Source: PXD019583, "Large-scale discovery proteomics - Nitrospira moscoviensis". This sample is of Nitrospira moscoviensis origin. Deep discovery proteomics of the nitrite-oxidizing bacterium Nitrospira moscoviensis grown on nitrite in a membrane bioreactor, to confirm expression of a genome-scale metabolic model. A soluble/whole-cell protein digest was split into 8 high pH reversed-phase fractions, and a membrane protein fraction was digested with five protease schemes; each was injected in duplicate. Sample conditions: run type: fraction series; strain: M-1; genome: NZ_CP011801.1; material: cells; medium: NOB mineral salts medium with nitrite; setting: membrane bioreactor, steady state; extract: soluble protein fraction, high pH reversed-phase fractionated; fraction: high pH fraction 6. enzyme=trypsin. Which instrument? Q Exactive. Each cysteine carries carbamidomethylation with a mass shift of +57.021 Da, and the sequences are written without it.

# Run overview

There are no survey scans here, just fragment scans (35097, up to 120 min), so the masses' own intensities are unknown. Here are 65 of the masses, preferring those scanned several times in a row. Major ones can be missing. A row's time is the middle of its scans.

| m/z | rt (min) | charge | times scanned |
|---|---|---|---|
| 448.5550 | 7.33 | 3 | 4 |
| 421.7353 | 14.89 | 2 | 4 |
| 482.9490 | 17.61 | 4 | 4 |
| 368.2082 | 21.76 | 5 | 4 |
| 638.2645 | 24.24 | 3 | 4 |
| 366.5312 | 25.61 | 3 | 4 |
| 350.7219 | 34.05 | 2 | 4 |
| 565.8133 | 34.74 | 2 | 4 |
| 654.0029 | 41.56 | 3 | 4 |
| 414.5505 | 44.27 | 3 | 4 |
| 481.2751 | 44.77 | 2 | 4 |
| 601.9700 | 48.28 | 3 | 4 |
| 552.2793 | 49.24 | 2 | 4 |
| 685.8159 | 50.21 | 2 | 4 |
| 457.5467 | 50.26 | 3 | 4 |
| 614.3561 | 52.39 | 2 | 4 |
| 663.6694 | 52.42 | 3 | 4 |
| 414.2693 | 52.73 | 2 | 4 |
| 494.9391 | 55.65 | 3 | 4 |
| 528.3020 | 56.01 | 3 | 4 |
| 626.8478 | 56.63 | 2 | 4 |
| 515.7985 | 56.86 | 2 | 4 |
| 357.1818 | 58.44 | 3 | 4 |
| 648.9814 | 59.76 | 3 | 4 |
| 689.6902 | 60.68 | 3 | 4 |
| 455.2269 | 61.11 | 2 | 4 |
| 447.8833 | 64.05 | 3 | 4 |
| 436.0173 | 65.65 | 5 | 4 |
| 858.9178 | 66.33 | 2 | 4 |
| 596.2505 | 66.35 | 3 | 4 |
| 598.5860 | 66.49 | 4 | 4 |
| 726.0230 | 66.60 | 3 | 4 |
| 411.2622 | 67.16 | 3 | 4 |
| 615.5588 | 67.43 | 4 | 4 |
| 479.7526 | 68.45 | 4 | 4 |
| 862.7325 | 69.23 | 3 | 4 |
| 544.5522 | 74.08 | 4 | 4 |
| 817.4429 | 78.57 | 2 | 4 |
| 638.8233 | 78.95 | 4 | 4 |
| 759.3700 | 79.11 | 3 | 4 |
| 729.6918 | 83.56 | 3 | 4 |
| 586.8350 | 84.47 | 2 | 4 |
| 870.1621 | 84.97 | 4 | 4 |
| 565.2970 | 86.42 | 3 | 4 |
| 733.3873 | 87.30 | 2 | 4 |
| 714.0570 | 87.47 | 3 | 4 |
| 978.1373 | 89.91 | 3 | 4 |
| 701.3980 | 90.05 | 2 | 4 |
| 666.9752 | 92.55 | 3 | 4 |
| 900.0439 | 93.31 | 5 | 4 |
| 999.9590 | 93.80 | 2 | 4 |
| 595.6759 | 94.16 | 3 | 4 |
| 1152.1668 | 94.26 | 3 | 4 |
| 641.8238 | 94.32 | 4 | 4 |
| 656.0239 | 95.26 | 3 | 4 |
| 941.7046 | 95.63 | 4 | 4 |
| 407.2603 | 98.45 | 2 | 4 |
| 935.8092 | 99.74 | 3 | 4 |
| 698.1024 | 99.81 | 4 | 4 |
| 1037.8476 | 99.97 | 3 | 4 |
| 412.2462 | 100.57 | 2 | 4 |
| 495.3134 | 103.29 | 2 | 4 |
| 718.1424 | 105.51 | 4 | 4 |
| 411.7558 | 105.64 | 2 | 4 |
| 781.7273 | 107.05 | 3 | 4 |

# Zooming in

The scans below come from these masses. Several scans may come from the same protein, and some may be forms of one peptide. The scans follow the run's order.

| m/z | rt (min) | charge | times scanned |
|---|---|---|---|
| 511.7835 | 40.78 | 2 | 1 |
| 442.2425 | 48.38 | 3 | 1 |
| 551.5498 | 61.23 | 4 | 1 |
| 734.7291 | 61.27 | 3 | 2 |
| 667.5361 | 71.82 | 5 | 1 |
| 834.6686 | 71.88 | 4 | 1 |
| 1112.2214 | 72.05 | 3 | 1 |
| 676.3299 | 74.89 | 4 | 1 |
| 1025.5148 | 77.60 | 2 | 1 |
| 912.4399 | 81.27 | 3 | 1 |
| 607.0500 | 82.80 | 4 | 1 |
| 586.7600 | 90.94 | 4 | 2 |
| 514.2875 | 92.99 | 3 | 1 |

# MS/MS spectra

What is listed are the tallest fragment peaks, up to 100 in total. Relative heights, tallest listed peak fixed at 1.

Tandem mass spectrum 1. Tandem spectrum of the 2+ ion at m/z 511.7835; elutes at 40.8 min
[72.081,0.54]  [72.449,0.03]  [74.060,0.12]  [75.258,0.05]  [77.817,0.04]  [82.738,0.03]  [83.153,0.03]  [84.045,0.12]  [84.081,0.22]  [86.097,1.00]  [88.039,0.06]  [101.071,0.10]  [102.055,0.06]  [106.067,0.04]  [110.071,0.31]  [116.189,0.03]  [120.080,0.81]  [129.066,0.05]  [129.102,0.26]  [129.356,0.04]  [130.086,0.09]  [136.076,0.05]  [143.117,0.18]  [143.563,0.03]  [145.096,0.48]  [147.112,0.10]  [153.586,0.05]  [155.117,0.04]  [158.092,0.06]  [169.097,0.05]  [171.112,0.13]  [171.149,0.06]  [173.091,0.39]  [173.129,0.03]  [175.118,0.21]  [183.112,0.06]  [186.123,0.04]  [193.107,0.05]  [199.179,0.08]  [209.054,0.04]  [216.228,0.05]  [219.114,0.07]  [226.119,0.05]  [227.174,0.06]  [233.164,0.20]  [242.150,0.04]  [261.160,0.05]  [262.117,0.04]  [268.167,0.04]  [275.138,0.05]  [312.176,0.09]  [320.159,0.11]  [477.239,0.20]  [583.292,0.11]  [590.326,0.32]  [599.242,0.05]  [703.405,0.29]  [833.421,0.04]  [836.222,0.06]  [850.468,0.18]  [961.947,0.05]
Identified fragments: imm L/I 86.097 | imm F 120.080 | a2 145.096 | b2 173.091 | y5 590.326 | y6 703.405 | y1 175.118 | internal FL-28 233.164 | y4 477.239 | y7 850.468 | a1 74.060 | b3 320.159 | internal LI-28 199.179 | y1-17 158.092 | internal LI 227.174 | internal FL 261.160
Best candidate: TAFLINTSR
Chance of being right: 99%
Other possibilities: none
From: 2-oxo-carboxylic acid reductase (Glyoxalate reductase) (2-ketoaldonate reductase) (tiaE, A0A0K2GCF5)

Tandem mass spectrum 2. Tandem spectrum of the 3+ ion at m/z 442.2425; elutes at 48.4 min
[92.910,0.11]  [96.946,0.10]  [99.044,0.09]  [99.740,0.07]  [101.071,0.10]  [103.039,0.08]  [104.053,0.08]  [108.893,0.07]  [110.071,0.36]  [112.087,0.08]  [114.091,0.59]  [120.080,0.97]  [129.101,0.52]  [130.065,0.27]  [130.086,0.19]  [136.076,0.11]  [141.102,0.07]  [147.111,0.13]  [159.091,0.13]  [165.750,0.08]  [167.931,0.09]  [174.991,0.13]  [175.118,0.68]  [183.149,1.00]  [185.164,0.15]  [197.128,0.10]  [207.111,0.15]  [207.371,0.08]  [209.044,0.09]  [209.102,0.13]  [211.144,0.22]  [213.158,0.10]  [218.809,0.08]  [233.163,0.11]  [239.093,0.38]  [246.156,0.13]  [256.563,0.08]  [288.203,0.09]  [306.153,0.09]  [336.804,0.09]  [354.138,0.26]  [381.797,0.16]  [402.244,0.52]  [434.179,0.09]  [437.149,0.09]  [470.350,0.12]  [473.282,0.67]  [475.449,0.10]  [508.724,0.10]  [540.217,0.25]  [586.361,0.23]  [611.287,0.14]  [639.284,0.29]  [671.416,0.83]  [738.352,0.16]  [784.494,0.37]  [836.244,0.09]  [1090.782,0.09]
Identified fragments: y1 175.118 | y5 473.282 | y4 402.244 | y8 784.494 | imm H 110.071 | b5 639.284 | b3 354.138 | b4 540.217 | y6 586.361 | b6 738.352 | a5 611.287 | imm W 159.091 | y2 246.156 | imm R-17 112.087
Best candidate: SEHWVVIAGVAR isolated at M+1
Chance of being right: 99%
Other possibilities: none
From: mannose-1-phosphate guanylyltransferase (cpsB, A0A0K2GG84)

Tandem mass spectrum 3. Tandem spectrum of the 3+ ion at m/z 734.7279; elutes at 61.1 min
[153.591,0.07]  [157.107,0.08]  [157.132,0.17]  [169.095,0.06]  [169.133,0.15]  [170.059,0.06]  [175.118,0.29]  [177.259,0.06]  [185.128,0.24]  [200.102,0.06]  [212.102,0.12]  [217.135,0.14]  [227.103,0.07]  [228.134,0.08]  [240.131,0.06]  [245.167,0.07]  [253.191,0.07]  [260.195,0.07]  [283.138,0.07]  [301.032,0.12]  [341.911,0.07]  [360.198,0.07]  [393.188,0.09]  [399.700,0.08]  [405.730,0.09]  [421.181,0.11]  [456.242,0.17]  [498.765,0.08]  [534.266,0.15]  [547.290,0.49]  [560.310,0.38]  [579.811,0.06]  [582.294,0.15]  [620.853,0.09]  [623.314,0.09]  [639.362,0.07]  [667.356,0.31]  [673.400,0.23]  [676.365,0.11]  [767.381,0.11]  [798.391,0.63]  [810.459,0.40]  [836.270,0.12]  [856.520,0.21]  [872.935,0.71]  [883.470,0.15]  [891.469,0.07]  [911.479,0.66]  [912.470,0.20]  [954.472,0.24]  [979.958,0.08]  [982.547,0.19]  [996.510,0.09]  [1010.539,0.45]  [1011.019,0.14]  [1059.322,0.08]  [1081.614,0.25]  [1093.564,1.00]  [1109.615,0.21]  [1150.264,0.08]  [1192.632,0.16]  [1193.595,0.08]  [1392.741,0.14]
Identified fragments: y10 1093.564 | b8 911.479 | b7 798.391 | y10(2+) 547.290 | b9 1010.539 | y7 810.459 | y5 560.310 | b6 667.356 | y1 175.118 | a10 1081.614 | y6 673.400 | b10 1109.615 | a9 982.547 | b8(2+) 456.242 | y11 1192.632 | internal PADHI 534.266 | b13 1392.741 | internal NP 212.102 | internal PADH 421.181 | y7(2+) 405.730 | y9 996.510 | y9(2+) 498.765 | b7(2+) 399.700 | y1-18 157.107 | b12(2+) 639.362 | internal PE 227.103 | y3 360.198 | internal PA 169.095
Best candidate: RNPEGLMLVVPADHIVTGQR
Chance of being right: 99%
Other possibilities: none
From: mannose-1-phosphate guanylyltransferase (cpsB, A0A0K2GG84)

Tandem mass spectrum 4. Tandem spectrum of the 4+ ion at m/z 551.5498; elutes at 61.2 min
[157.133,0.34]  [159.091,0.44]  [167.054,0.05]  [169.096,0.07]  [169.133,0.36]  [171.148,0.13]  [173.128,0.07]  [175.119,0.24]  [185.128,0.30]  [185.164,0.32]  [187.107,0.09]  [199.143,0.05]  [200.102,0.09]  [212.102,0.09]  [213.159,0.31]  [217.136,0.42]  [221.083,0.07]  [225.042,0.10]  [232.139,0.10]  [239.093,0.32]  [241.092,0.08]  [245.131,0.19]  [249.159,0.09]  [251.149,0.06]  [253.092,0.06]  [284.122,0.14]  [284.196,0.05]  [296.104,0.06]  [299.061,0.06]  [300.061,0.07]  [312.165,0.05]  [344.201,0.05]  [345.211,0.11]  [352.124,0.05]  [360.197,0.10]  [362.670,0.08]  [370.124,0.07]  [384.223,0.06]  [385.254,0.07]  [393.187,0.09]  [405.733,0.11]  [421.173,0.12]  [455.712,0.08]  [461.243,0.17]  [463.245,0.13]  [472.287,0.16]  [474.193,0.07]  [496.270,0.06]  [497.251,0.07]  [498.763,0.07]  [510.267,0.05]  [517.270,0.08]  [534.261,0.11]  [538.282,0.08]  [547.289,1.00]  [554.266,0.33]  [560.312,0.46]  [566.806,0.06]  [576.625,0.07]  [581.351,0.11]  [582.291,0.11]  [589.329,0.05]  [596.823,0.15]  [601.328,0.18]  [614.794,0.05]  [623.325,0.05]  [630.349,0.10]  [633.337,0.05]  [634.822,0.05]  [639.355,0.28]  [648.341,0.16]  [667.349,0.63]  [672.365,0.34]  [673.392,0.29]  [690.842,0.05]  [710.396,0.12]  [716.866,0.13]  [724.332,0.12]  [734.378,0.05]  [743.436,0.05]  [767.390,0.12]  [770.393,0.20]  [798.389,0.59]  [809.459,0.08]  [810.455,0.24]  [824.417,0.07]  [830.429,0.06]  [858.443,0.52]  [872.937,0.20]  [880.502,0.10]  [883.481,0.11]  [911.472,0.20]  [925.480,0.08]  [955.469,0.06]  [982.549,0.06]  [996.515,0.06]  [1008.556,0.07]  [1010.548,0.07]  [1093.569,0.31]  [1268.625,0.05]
Identified fragments: y10(2+) 547.289 | b6 667.349 | b7 798.389 | y5 560.312 | b5 554.266 | y10 1093.569 | y6 673.392 | b12(2+) 639.355 | y7 810.455 | y1 175.119 | a7 770.393 | b8 911.472 | y4 461.243 | y11(2+) 596.823 | internal PEG 284.122 | y8(2+) 463.245 | y7(2+) 405.733 | a8 883.481 | internal PADHI 534.261 | y3 360.197 | b12-18(2+) 630.349 | y8 925.480 | y10-18(2+) 538.282 | b4 497.251 | b9 1010.548 | y9(2+) 498.763 | y9 996.515 | a9 982.549 | internal MLV 344.201 | internal PADHIV 633.337
Best candidate: RNPEGLMLVVPADHIVTGQR isolated at M+1
Chance of being right: 99%
Other possibilities: none
From: mannose-1-phosphate guanylyltransferase (cpsB, A0A0K2GG84)

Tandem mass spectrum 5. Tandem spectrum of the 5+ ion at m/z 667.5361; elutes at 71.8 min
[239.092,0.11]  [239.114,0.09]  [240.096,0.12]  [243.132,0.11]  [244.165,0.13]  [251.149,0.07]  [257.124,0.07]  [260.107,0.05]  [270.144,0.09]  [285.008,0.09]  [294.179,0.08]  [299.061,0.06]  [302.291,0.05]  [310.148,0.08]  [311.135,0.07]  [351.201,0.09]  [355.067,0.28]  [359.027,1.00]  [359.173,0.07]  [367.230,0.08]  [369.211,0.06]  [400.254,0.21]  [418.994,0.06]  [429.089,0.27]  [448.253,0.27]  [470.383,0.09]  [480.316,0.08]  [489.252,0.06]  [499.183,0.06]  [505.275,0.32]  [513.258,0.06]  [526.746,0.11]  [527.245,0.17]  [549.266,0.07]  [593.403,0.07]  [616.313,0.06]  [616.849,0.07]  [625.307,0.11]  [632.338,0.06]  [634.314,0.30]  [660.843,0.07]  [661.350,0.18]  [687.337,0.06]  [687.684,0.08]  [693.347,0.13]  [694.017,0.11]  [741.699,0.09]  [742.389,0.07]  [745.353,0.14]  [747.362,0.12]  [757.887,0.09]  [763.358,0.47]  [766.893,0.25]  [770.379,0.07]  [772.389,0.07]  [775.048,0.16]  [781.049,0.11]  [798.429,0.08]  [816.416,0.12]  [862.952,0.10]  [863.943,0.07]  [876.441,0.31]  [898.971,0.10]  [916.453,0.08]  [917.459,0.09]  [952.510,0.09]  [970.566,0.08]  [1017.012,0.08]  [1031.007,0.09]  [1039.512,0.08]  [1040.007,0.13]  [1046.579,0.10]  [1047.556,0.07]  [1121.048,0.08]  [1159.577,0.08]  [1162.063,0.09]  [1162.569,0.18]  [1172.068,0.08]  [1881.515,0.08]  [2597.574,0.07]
Identified fragments: y7 763.358 | y5 505.275 | y8 876.441 | y6 634.314 | y4 448.253 | y7-18 745.353 | b18-17(2+) isotope 1040.007 | b2-17 240.096 | b9-18(2+) 526.746 | b2-18 239.114 | y3 351.201 | y2 294.179 | y18-17(2+) 1017.012 | b18-17(2+) 1039.512 | b3-18 310.148 | b19-17(2+) 1121.048 | b3-17 311.135 | b2 257.124 | y27(5+) 616.313
Best candidate: QQAPEHLEHLTVQRPWGSYTVLEEGPGFK
Chance of being right: 90%
Other possibilities: none
From: mannose-1-phosphate guanylyltransferase (cpsB, A0A0K2GG84)

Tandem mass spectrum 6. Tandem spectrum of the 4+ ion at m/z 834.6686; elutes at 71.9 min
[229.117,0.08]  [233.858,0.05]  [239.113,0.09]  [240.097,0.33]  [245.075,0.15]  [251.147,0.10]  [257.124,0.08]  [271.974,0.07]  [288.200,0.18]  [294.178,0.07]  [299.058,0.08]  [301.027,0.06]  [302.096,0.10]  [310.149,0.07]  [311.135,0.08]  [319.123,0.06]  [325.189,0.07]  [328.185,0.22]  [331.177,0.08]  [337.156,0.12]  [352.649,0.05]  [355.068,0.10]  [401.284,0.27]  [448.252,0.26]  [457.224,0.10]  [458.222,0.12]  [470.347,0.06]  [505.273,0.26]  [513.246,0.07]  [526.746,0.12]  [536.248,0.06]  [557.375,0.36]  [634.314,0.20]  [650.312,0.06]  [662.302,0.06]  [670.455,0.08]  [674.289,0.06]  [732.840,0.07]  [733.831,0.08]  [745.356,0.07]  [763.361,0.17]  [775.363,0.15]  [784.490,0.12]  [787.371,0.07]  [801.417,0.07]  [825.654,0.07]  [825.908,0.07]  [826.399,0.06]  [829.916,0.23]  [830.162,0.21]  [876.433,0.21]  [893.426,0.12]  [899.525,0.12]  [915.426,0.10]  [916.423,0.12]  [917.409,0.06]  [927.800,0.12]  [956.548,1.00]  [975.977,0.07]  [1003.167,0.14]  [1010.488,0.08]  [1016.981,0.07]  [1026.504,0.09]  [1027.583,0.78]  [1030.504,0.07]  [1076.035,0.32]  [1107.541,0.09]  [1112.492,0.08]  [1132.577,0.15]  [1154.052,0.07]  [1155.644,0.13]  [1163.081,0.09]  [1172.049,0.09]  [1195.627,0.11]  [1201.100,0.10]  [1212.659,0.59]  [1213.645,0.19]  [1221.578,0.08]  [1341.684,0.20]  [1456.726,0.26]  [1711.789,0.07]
Identified fragments: b2-17 240.097 | y19(2+) 1076.035 | y4 448.252 | y5 505.273 | prec-17(4+) 829.916 | y8 876.433 | prec-17(4+) isotope 830.162 | y6 634.314 | y7 763.361 | y20(2+) 1132.577 | b9-18(2+) 526.746 | b6-18(2+) 337.156 | b8-18 isotope 916.423 | b8-18(2+) 458.222 | b8-18 915.426 | y21(2+) 1201.100 | y27(3+) 1026.504 | b2-18 239.113 | b2 257.124 | b3-17 311.135 | y17(2+) 975.977 | y2 294.178 | b14-17(2+) 825.908 | b3-18 310.149 | b7-17 787.371 | y7-18 745.356 | b6-17 674.289 | b5-18 536.248
Best candidate: QQAPEHLEHLTVQRPWGSYTVLEEGPGFK isolated at M+2
Chance of being right: 90%
Other possibilities: none
From: mannose-1-phosphate guanylyltransferase (cpsB, A0A0K2GG84)

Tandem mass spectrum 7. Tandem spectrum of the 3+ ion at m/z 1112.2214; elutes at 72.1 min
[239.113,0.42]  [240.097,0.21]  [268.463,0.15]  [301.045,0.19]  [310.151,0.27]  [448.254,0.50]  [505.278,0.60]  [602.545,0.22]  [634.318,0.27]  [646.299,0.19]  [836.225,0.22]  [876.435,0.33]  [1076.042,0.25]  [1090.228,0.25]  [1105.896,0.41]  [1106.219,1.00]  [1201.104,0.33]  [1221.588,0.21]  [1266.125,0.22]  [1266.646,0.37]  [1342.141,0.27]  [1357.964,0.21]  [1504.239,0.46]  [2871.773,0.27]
Identified fragments: prec-17(3+) 1106.219 | y5 505.278 | y4 448.254 | b2-18 239.113 | prec-18(3+) 1105.896 | b11-18 1266.646 | y21(2+) 1201.104 | y8 876.435 | b3-18 310.151 | y6 634.318 | b23-17(2+) 1342.141 | y19(2+) 1076.042 | b2-17 240.097
Best candidate: QQAPEHLEHLTVQRPWGSYTVLEEGPGFK isolated at M+1
Chance of being right: 60%
Other possibilities: another sequence or form 40%
From: mannose-1-phosphate guanylyltransferase (cpsB, A0A0K2GG84), if the peptide is right

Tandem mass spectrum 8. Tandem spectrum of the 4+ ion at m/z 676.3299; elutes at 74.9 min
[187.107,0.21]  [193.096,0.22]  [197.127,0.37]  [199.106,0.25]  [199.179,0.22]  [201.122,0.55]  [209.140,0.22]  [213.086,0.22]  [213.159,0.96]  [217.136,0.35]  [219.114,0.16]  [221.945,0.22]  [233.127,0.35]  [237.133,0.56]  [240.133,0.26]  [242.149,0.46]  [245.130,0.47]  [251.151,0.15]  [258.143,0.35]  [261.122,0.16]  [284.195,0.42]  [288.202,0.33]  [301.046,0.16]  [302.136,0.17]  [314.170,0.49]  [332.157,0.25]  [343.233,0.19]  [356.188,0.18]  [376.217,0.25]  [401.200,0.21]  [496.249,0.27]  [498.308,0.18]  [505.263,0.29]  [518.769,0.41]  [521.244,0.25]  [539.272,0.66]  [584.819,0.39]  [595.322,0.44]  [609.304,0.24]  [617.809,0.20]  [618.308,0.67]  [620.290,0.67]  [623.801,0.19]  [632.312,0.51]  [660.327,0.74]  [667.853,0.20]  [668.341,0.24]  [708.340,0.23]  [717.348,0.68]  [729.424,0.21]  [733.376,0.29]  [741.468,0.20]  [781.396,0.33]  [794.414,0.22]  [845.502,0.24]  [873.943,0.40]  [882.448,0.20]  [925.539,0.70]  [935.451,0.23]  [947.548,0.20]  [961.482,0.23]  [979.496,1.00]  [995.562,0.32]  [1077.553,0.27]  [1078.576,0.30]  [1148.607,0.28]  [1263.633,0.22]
Identified fragments: y8 979.496 | b11(2+) 539.272 | b2 237.133 | b12(2+) 632.312 | y5 595.322 | y6 781.396 | y4 496.249 | b11 1077.553 | y3-17 332.157 | y8-18 961.482 | a2 209.140 | b12 1263.633 | y7 882.448 | b12-17(2+) 623.801
Best candidate: HVVKPDAGGTDWPYAQPTWVFSSR isolated at M+1
Chance of being right: 85%
Other possibilities: HVVKPDAGGTDWPYAQ(+0.98)PTWVFSSR 5%
Either deamidation, or the instrument picked a heavier isotope.
From: Bifunctional deaminase-reductase domain protein (NITMOv2_0929, A0A0K2G8S9)

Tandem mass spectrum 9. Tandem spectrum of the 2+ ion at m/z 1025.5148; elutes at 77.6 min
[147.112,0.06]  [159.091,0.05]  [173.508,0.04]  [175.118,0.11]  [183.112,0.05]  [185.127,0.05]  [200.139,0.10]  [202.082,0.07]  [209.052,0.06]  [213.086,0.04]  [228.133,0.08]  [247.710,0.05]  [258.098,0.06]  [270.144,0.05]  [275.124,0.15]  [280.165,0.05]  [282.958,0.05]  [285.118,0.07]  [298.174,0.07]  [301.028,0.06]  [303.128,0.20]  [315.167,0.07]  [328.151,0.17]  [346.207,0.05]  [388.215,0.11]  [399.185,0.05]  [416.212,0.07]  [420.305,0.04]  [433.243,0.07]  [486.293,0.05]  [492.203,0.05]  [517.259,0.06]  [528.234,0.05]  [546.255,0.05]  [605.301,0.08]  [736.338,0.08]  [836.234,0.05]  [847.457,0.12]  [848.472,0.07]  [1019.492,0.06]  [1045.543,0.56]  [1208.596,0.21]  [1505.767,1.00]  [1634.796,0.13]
Identified fragments: y15 1505.767 | y11 1045.543 | y12 1208.596 | b3 303.128 | y16 1634.796 | y1 175.118 | a4 388.215 | internal NL-28 200.139 | internal NL 228.133 | y8 736.338 | y7 605.301 | internal PSL 298.174 | b4 416.212 | b3-18 285.118 | internal SN 202.082 | internal PSL-18 280.165 | b5-17 528.234 | b4-17 399.185
Best candidate: TSNLEPSLYPVIMAGGSGTR
Chance of being right: 90%
Other possibilities: none
From: mannose-1-phosphate guanylyltransferase (cpsB, A0A0K2GG84)

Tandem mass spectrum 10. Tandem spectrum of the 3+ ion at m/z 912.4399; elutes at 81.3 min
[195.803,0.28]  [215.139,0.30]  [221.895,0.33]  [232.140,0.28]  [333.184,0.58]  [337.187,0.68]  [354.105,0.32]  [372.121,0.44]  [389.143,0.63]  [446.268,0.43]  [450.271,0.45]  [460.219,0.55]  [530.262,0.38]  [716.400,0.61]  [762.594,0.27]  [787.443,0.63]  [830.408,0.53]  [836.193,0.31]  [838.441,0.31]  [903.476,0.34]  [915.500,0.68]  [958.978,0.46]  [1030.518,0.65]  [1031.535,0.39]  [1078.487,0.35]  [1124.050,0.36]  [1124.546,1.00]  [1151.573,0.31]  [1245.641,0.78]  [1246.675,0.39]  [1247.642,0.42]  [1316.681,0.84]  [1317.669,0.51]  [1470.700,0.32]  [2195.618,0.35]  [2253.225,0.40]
Identified fragments: y22(2+) isotope 1124.546 | y13 1316.681 | y12 1245.641 | y9 915.500 | y10 1030.518 | b3 389.143 | y8 787.443 | y7 716.400 | y3 333.184 | y16(2+) 830.408 | y19(2+) 958.978 | y4 446.268 | y22(2+) 1124.050 | internal IT 215.139 | y2 232.140
Best candidate: WSDVGSWGSLDEVASKDQAGNVITGR isolated at M+1
Chance of being right: 99%
Other possibilities: none
From: mannose-1-phosphate guanylyltransferase (cpsB, A0A0K2GG84)

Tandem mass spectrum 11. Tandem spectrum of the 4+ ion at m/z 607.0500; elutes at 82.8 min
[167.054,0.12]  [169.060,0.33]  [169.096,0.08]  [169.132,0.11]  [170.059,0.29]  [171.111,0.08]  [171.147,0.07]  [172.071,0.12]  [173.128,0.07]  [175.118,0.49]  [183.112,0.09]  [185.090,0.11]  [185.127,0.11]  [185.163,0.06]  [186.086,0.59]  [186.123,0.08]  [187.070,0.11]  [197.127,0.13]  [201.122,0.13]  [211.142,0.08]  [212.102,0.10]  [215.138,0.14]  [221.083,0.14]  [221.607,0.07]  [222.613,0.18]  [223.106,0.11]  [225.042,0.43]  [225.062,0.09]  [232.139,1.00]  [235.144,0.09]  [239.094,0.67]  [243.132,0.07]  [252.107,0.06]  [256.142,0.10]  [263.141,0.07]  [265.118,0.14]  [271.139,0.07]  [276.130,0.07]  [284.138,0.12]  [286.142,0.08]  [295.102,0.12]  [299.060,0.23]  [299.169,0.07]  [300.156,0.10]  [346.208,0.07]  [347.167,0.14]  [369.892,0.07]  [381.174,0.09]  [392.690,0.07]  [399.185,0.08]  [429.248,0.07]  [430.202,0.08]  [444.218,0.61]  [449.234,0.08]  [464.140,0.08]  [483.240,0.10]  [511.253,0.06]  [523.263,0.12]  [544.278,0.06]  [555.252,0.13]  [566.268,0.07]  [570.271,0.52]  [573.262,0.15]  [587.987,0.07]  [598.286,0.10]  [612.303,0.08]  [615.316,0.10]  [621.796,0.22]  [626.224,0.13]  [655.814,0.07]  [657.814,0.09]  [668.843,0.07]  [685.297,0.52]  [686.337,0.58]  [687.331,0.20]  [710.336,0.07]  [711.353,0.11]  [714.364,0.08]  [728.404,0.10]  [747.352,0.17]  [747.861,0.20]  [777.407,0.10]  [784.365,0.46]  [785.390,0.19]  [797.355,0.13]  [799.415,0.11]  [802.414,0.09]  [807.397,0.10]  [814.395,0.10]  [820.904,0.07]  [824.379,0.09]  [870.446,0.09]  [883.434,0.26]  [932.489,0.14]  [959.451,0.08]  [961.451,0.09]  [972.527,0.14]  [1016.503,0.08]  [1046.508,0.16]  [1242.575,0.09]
Identified fragments: y2 232.139 | y4 444.218 | b2 186.086 | y6 686.337 | y1 175.118 | b2-17 169.060 | b11(2+) 621.796 | y4(2+) 222.613 | b13(2+) 747.352 | y9 1046.508 | y5 573.262 | y8 932.489 | y3 347.167 | y5-18 555.252 | internal DAL 300.156 | b15(2+) 870.446 | b3 299.169 | b14(2+) 820.904
Best candidate: GQLSDWKDALQHNFVLEPDGR
Chance of being right: 99%
Other possibilities: none
From: mannose-1-phosphate guanylyltransferase (cpsB, A0A0K2GG84)

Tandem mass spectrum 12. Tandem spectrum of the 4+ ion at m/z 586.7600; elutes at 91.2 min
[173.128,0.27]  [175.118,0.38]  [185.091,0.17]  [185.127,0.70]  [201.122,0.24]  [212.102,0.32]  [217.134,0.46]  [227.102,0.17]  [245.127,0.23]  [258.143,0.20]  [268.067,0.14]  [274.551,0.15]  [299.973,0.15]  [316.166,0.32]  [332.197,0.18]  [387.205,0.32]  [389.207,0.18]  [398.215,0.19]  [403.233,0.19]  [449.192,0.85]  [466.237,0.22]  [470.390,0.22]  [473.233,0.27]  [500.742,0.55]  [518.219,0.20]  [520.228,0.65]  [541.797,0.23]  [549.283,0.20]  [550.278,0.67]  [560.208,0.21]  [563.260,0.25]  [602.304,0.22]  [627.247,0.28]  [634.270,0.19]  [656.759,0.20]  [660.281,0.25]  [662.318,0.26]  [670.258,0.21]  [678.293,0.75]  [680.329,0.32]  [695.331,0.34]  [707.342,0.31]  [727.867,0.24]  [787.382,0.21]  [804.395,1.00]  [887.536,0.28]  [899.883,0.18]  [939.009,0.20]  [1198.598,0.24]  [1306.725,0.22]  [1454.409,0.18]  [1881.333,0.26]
Identified fragments: none made
Best candidate: no confident match

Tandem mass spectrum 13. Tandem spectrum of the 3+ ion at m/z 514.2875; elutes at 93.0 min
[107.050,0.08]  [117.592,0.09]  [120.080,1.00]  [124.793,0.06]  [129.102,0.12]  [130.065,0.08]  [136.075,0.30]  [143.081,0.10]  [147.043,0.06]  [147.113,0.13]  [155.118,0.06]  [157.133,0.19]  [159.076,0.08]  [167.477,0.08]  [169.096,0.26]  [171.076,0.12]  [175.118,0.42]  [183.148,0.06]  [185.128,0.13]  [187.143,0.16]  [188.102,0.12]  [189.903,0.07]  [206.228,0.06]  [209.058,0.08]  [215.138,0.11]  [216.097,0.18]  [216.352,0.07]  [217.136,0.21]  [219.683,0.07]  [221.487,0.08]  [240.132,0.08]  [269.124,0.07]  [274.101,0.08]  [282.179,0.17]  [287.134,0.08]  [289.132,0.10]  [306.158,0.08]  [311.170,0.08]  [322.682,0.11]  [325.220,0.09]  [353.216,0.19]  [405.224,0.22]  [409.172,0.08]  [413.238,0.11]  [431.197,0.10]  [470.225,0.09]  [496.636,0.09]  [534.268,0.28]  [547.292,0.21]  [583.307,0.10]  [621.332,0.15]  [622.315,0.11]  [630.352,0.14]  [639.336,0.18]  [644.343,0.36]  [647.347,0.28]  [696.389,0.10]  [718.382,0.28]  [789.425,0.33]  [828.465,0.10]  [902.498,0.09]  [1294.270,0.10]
Identified fragments: y1 175.118 | y7 789.425 | y5 647.347 | y6 718.382 | y4 534.268 | y3 405.224 | internal APAI 353.216 | b2 216.097 | b7 639.336 | internal PAI 282.179 | b7-18 621.332 | a2 188.102 | b7-17 622.315 | internal ALEV 413.238 | y2-17 289.132 | y8 902.498 | internal APA 240.132 | y2 306.158 | b3 287.134 | b3-18 269.124
Best candidate: NTAPAIALAALEVMR
Chance of being right: 99%
Other possibilities: none
From: mannose-1-phosphate guanylyltransferase (cpsB, A0A0K2GG84)

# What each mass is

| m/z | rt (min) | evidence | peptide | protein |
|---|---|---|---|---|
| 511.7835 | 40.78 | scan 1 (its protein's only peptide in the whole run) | TAFLINTSR | tiaE (rests on one peptide) |
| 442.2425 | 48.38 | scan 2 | SEHWVVIAGVAR isolated at M+1 | cpsB |
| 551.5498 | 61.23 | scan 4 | RNPEGLMLVVPADHIVTGQR isolated at M+1 | cpsB |
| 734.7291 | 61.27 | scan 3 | RNPEGLMLVVPADHIVTGQR | cpsB |
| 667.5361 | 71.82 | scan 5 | QQAPEHLEHLTVQRPWGSYTVLEEGPGFK | cpsB |
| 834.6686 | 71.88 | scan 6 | QQAPEHLEHLTVQRPWGSYTVLEEGPGFK isolated at M+2 | cpsB |
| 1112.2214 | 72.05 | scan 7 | QQAPEHLEHLTVQRPWGSYTVLEEGPGFK isolated at M+1 (uncertain) | cpsB, if the peptide is right |
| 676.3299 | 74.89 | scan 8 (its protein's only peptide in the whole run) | HVVKPDAGGTDWPYAQPTWVFSSR isolated at M+1 | Bifunctional deaminase-reductase domain protein (A0A0K2G8S9) (rests on one peptide) |
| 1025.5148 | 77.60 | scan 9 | TSNLEPSLYPVIMAGGSGTR | cpsB |
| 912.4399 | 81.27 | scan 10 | WSDVGSWGSLDEVASKDQAGNVITGR isolated at M+1 | cpsB |
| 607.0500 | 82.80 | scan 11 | GQLSDWKDALQHNFVLEPDGR | cpsB |
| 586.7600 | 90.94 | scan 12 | not assigned | - |
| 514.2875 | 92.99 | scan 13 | NTAPAIALAALEVMR | cpsB |

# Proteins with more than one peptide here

- Scans 2, 3, 4, 5, 6, 9, 10, 11 and 13: 7 peptides of mannose-1-phosphate guanylyltransferase (cpsB, A0A0K2GG84). These scans cover residues 43-62, 115-170, 322-347, 403-431 and 452-463 of its 525 residues. Scan 7 may belong here too.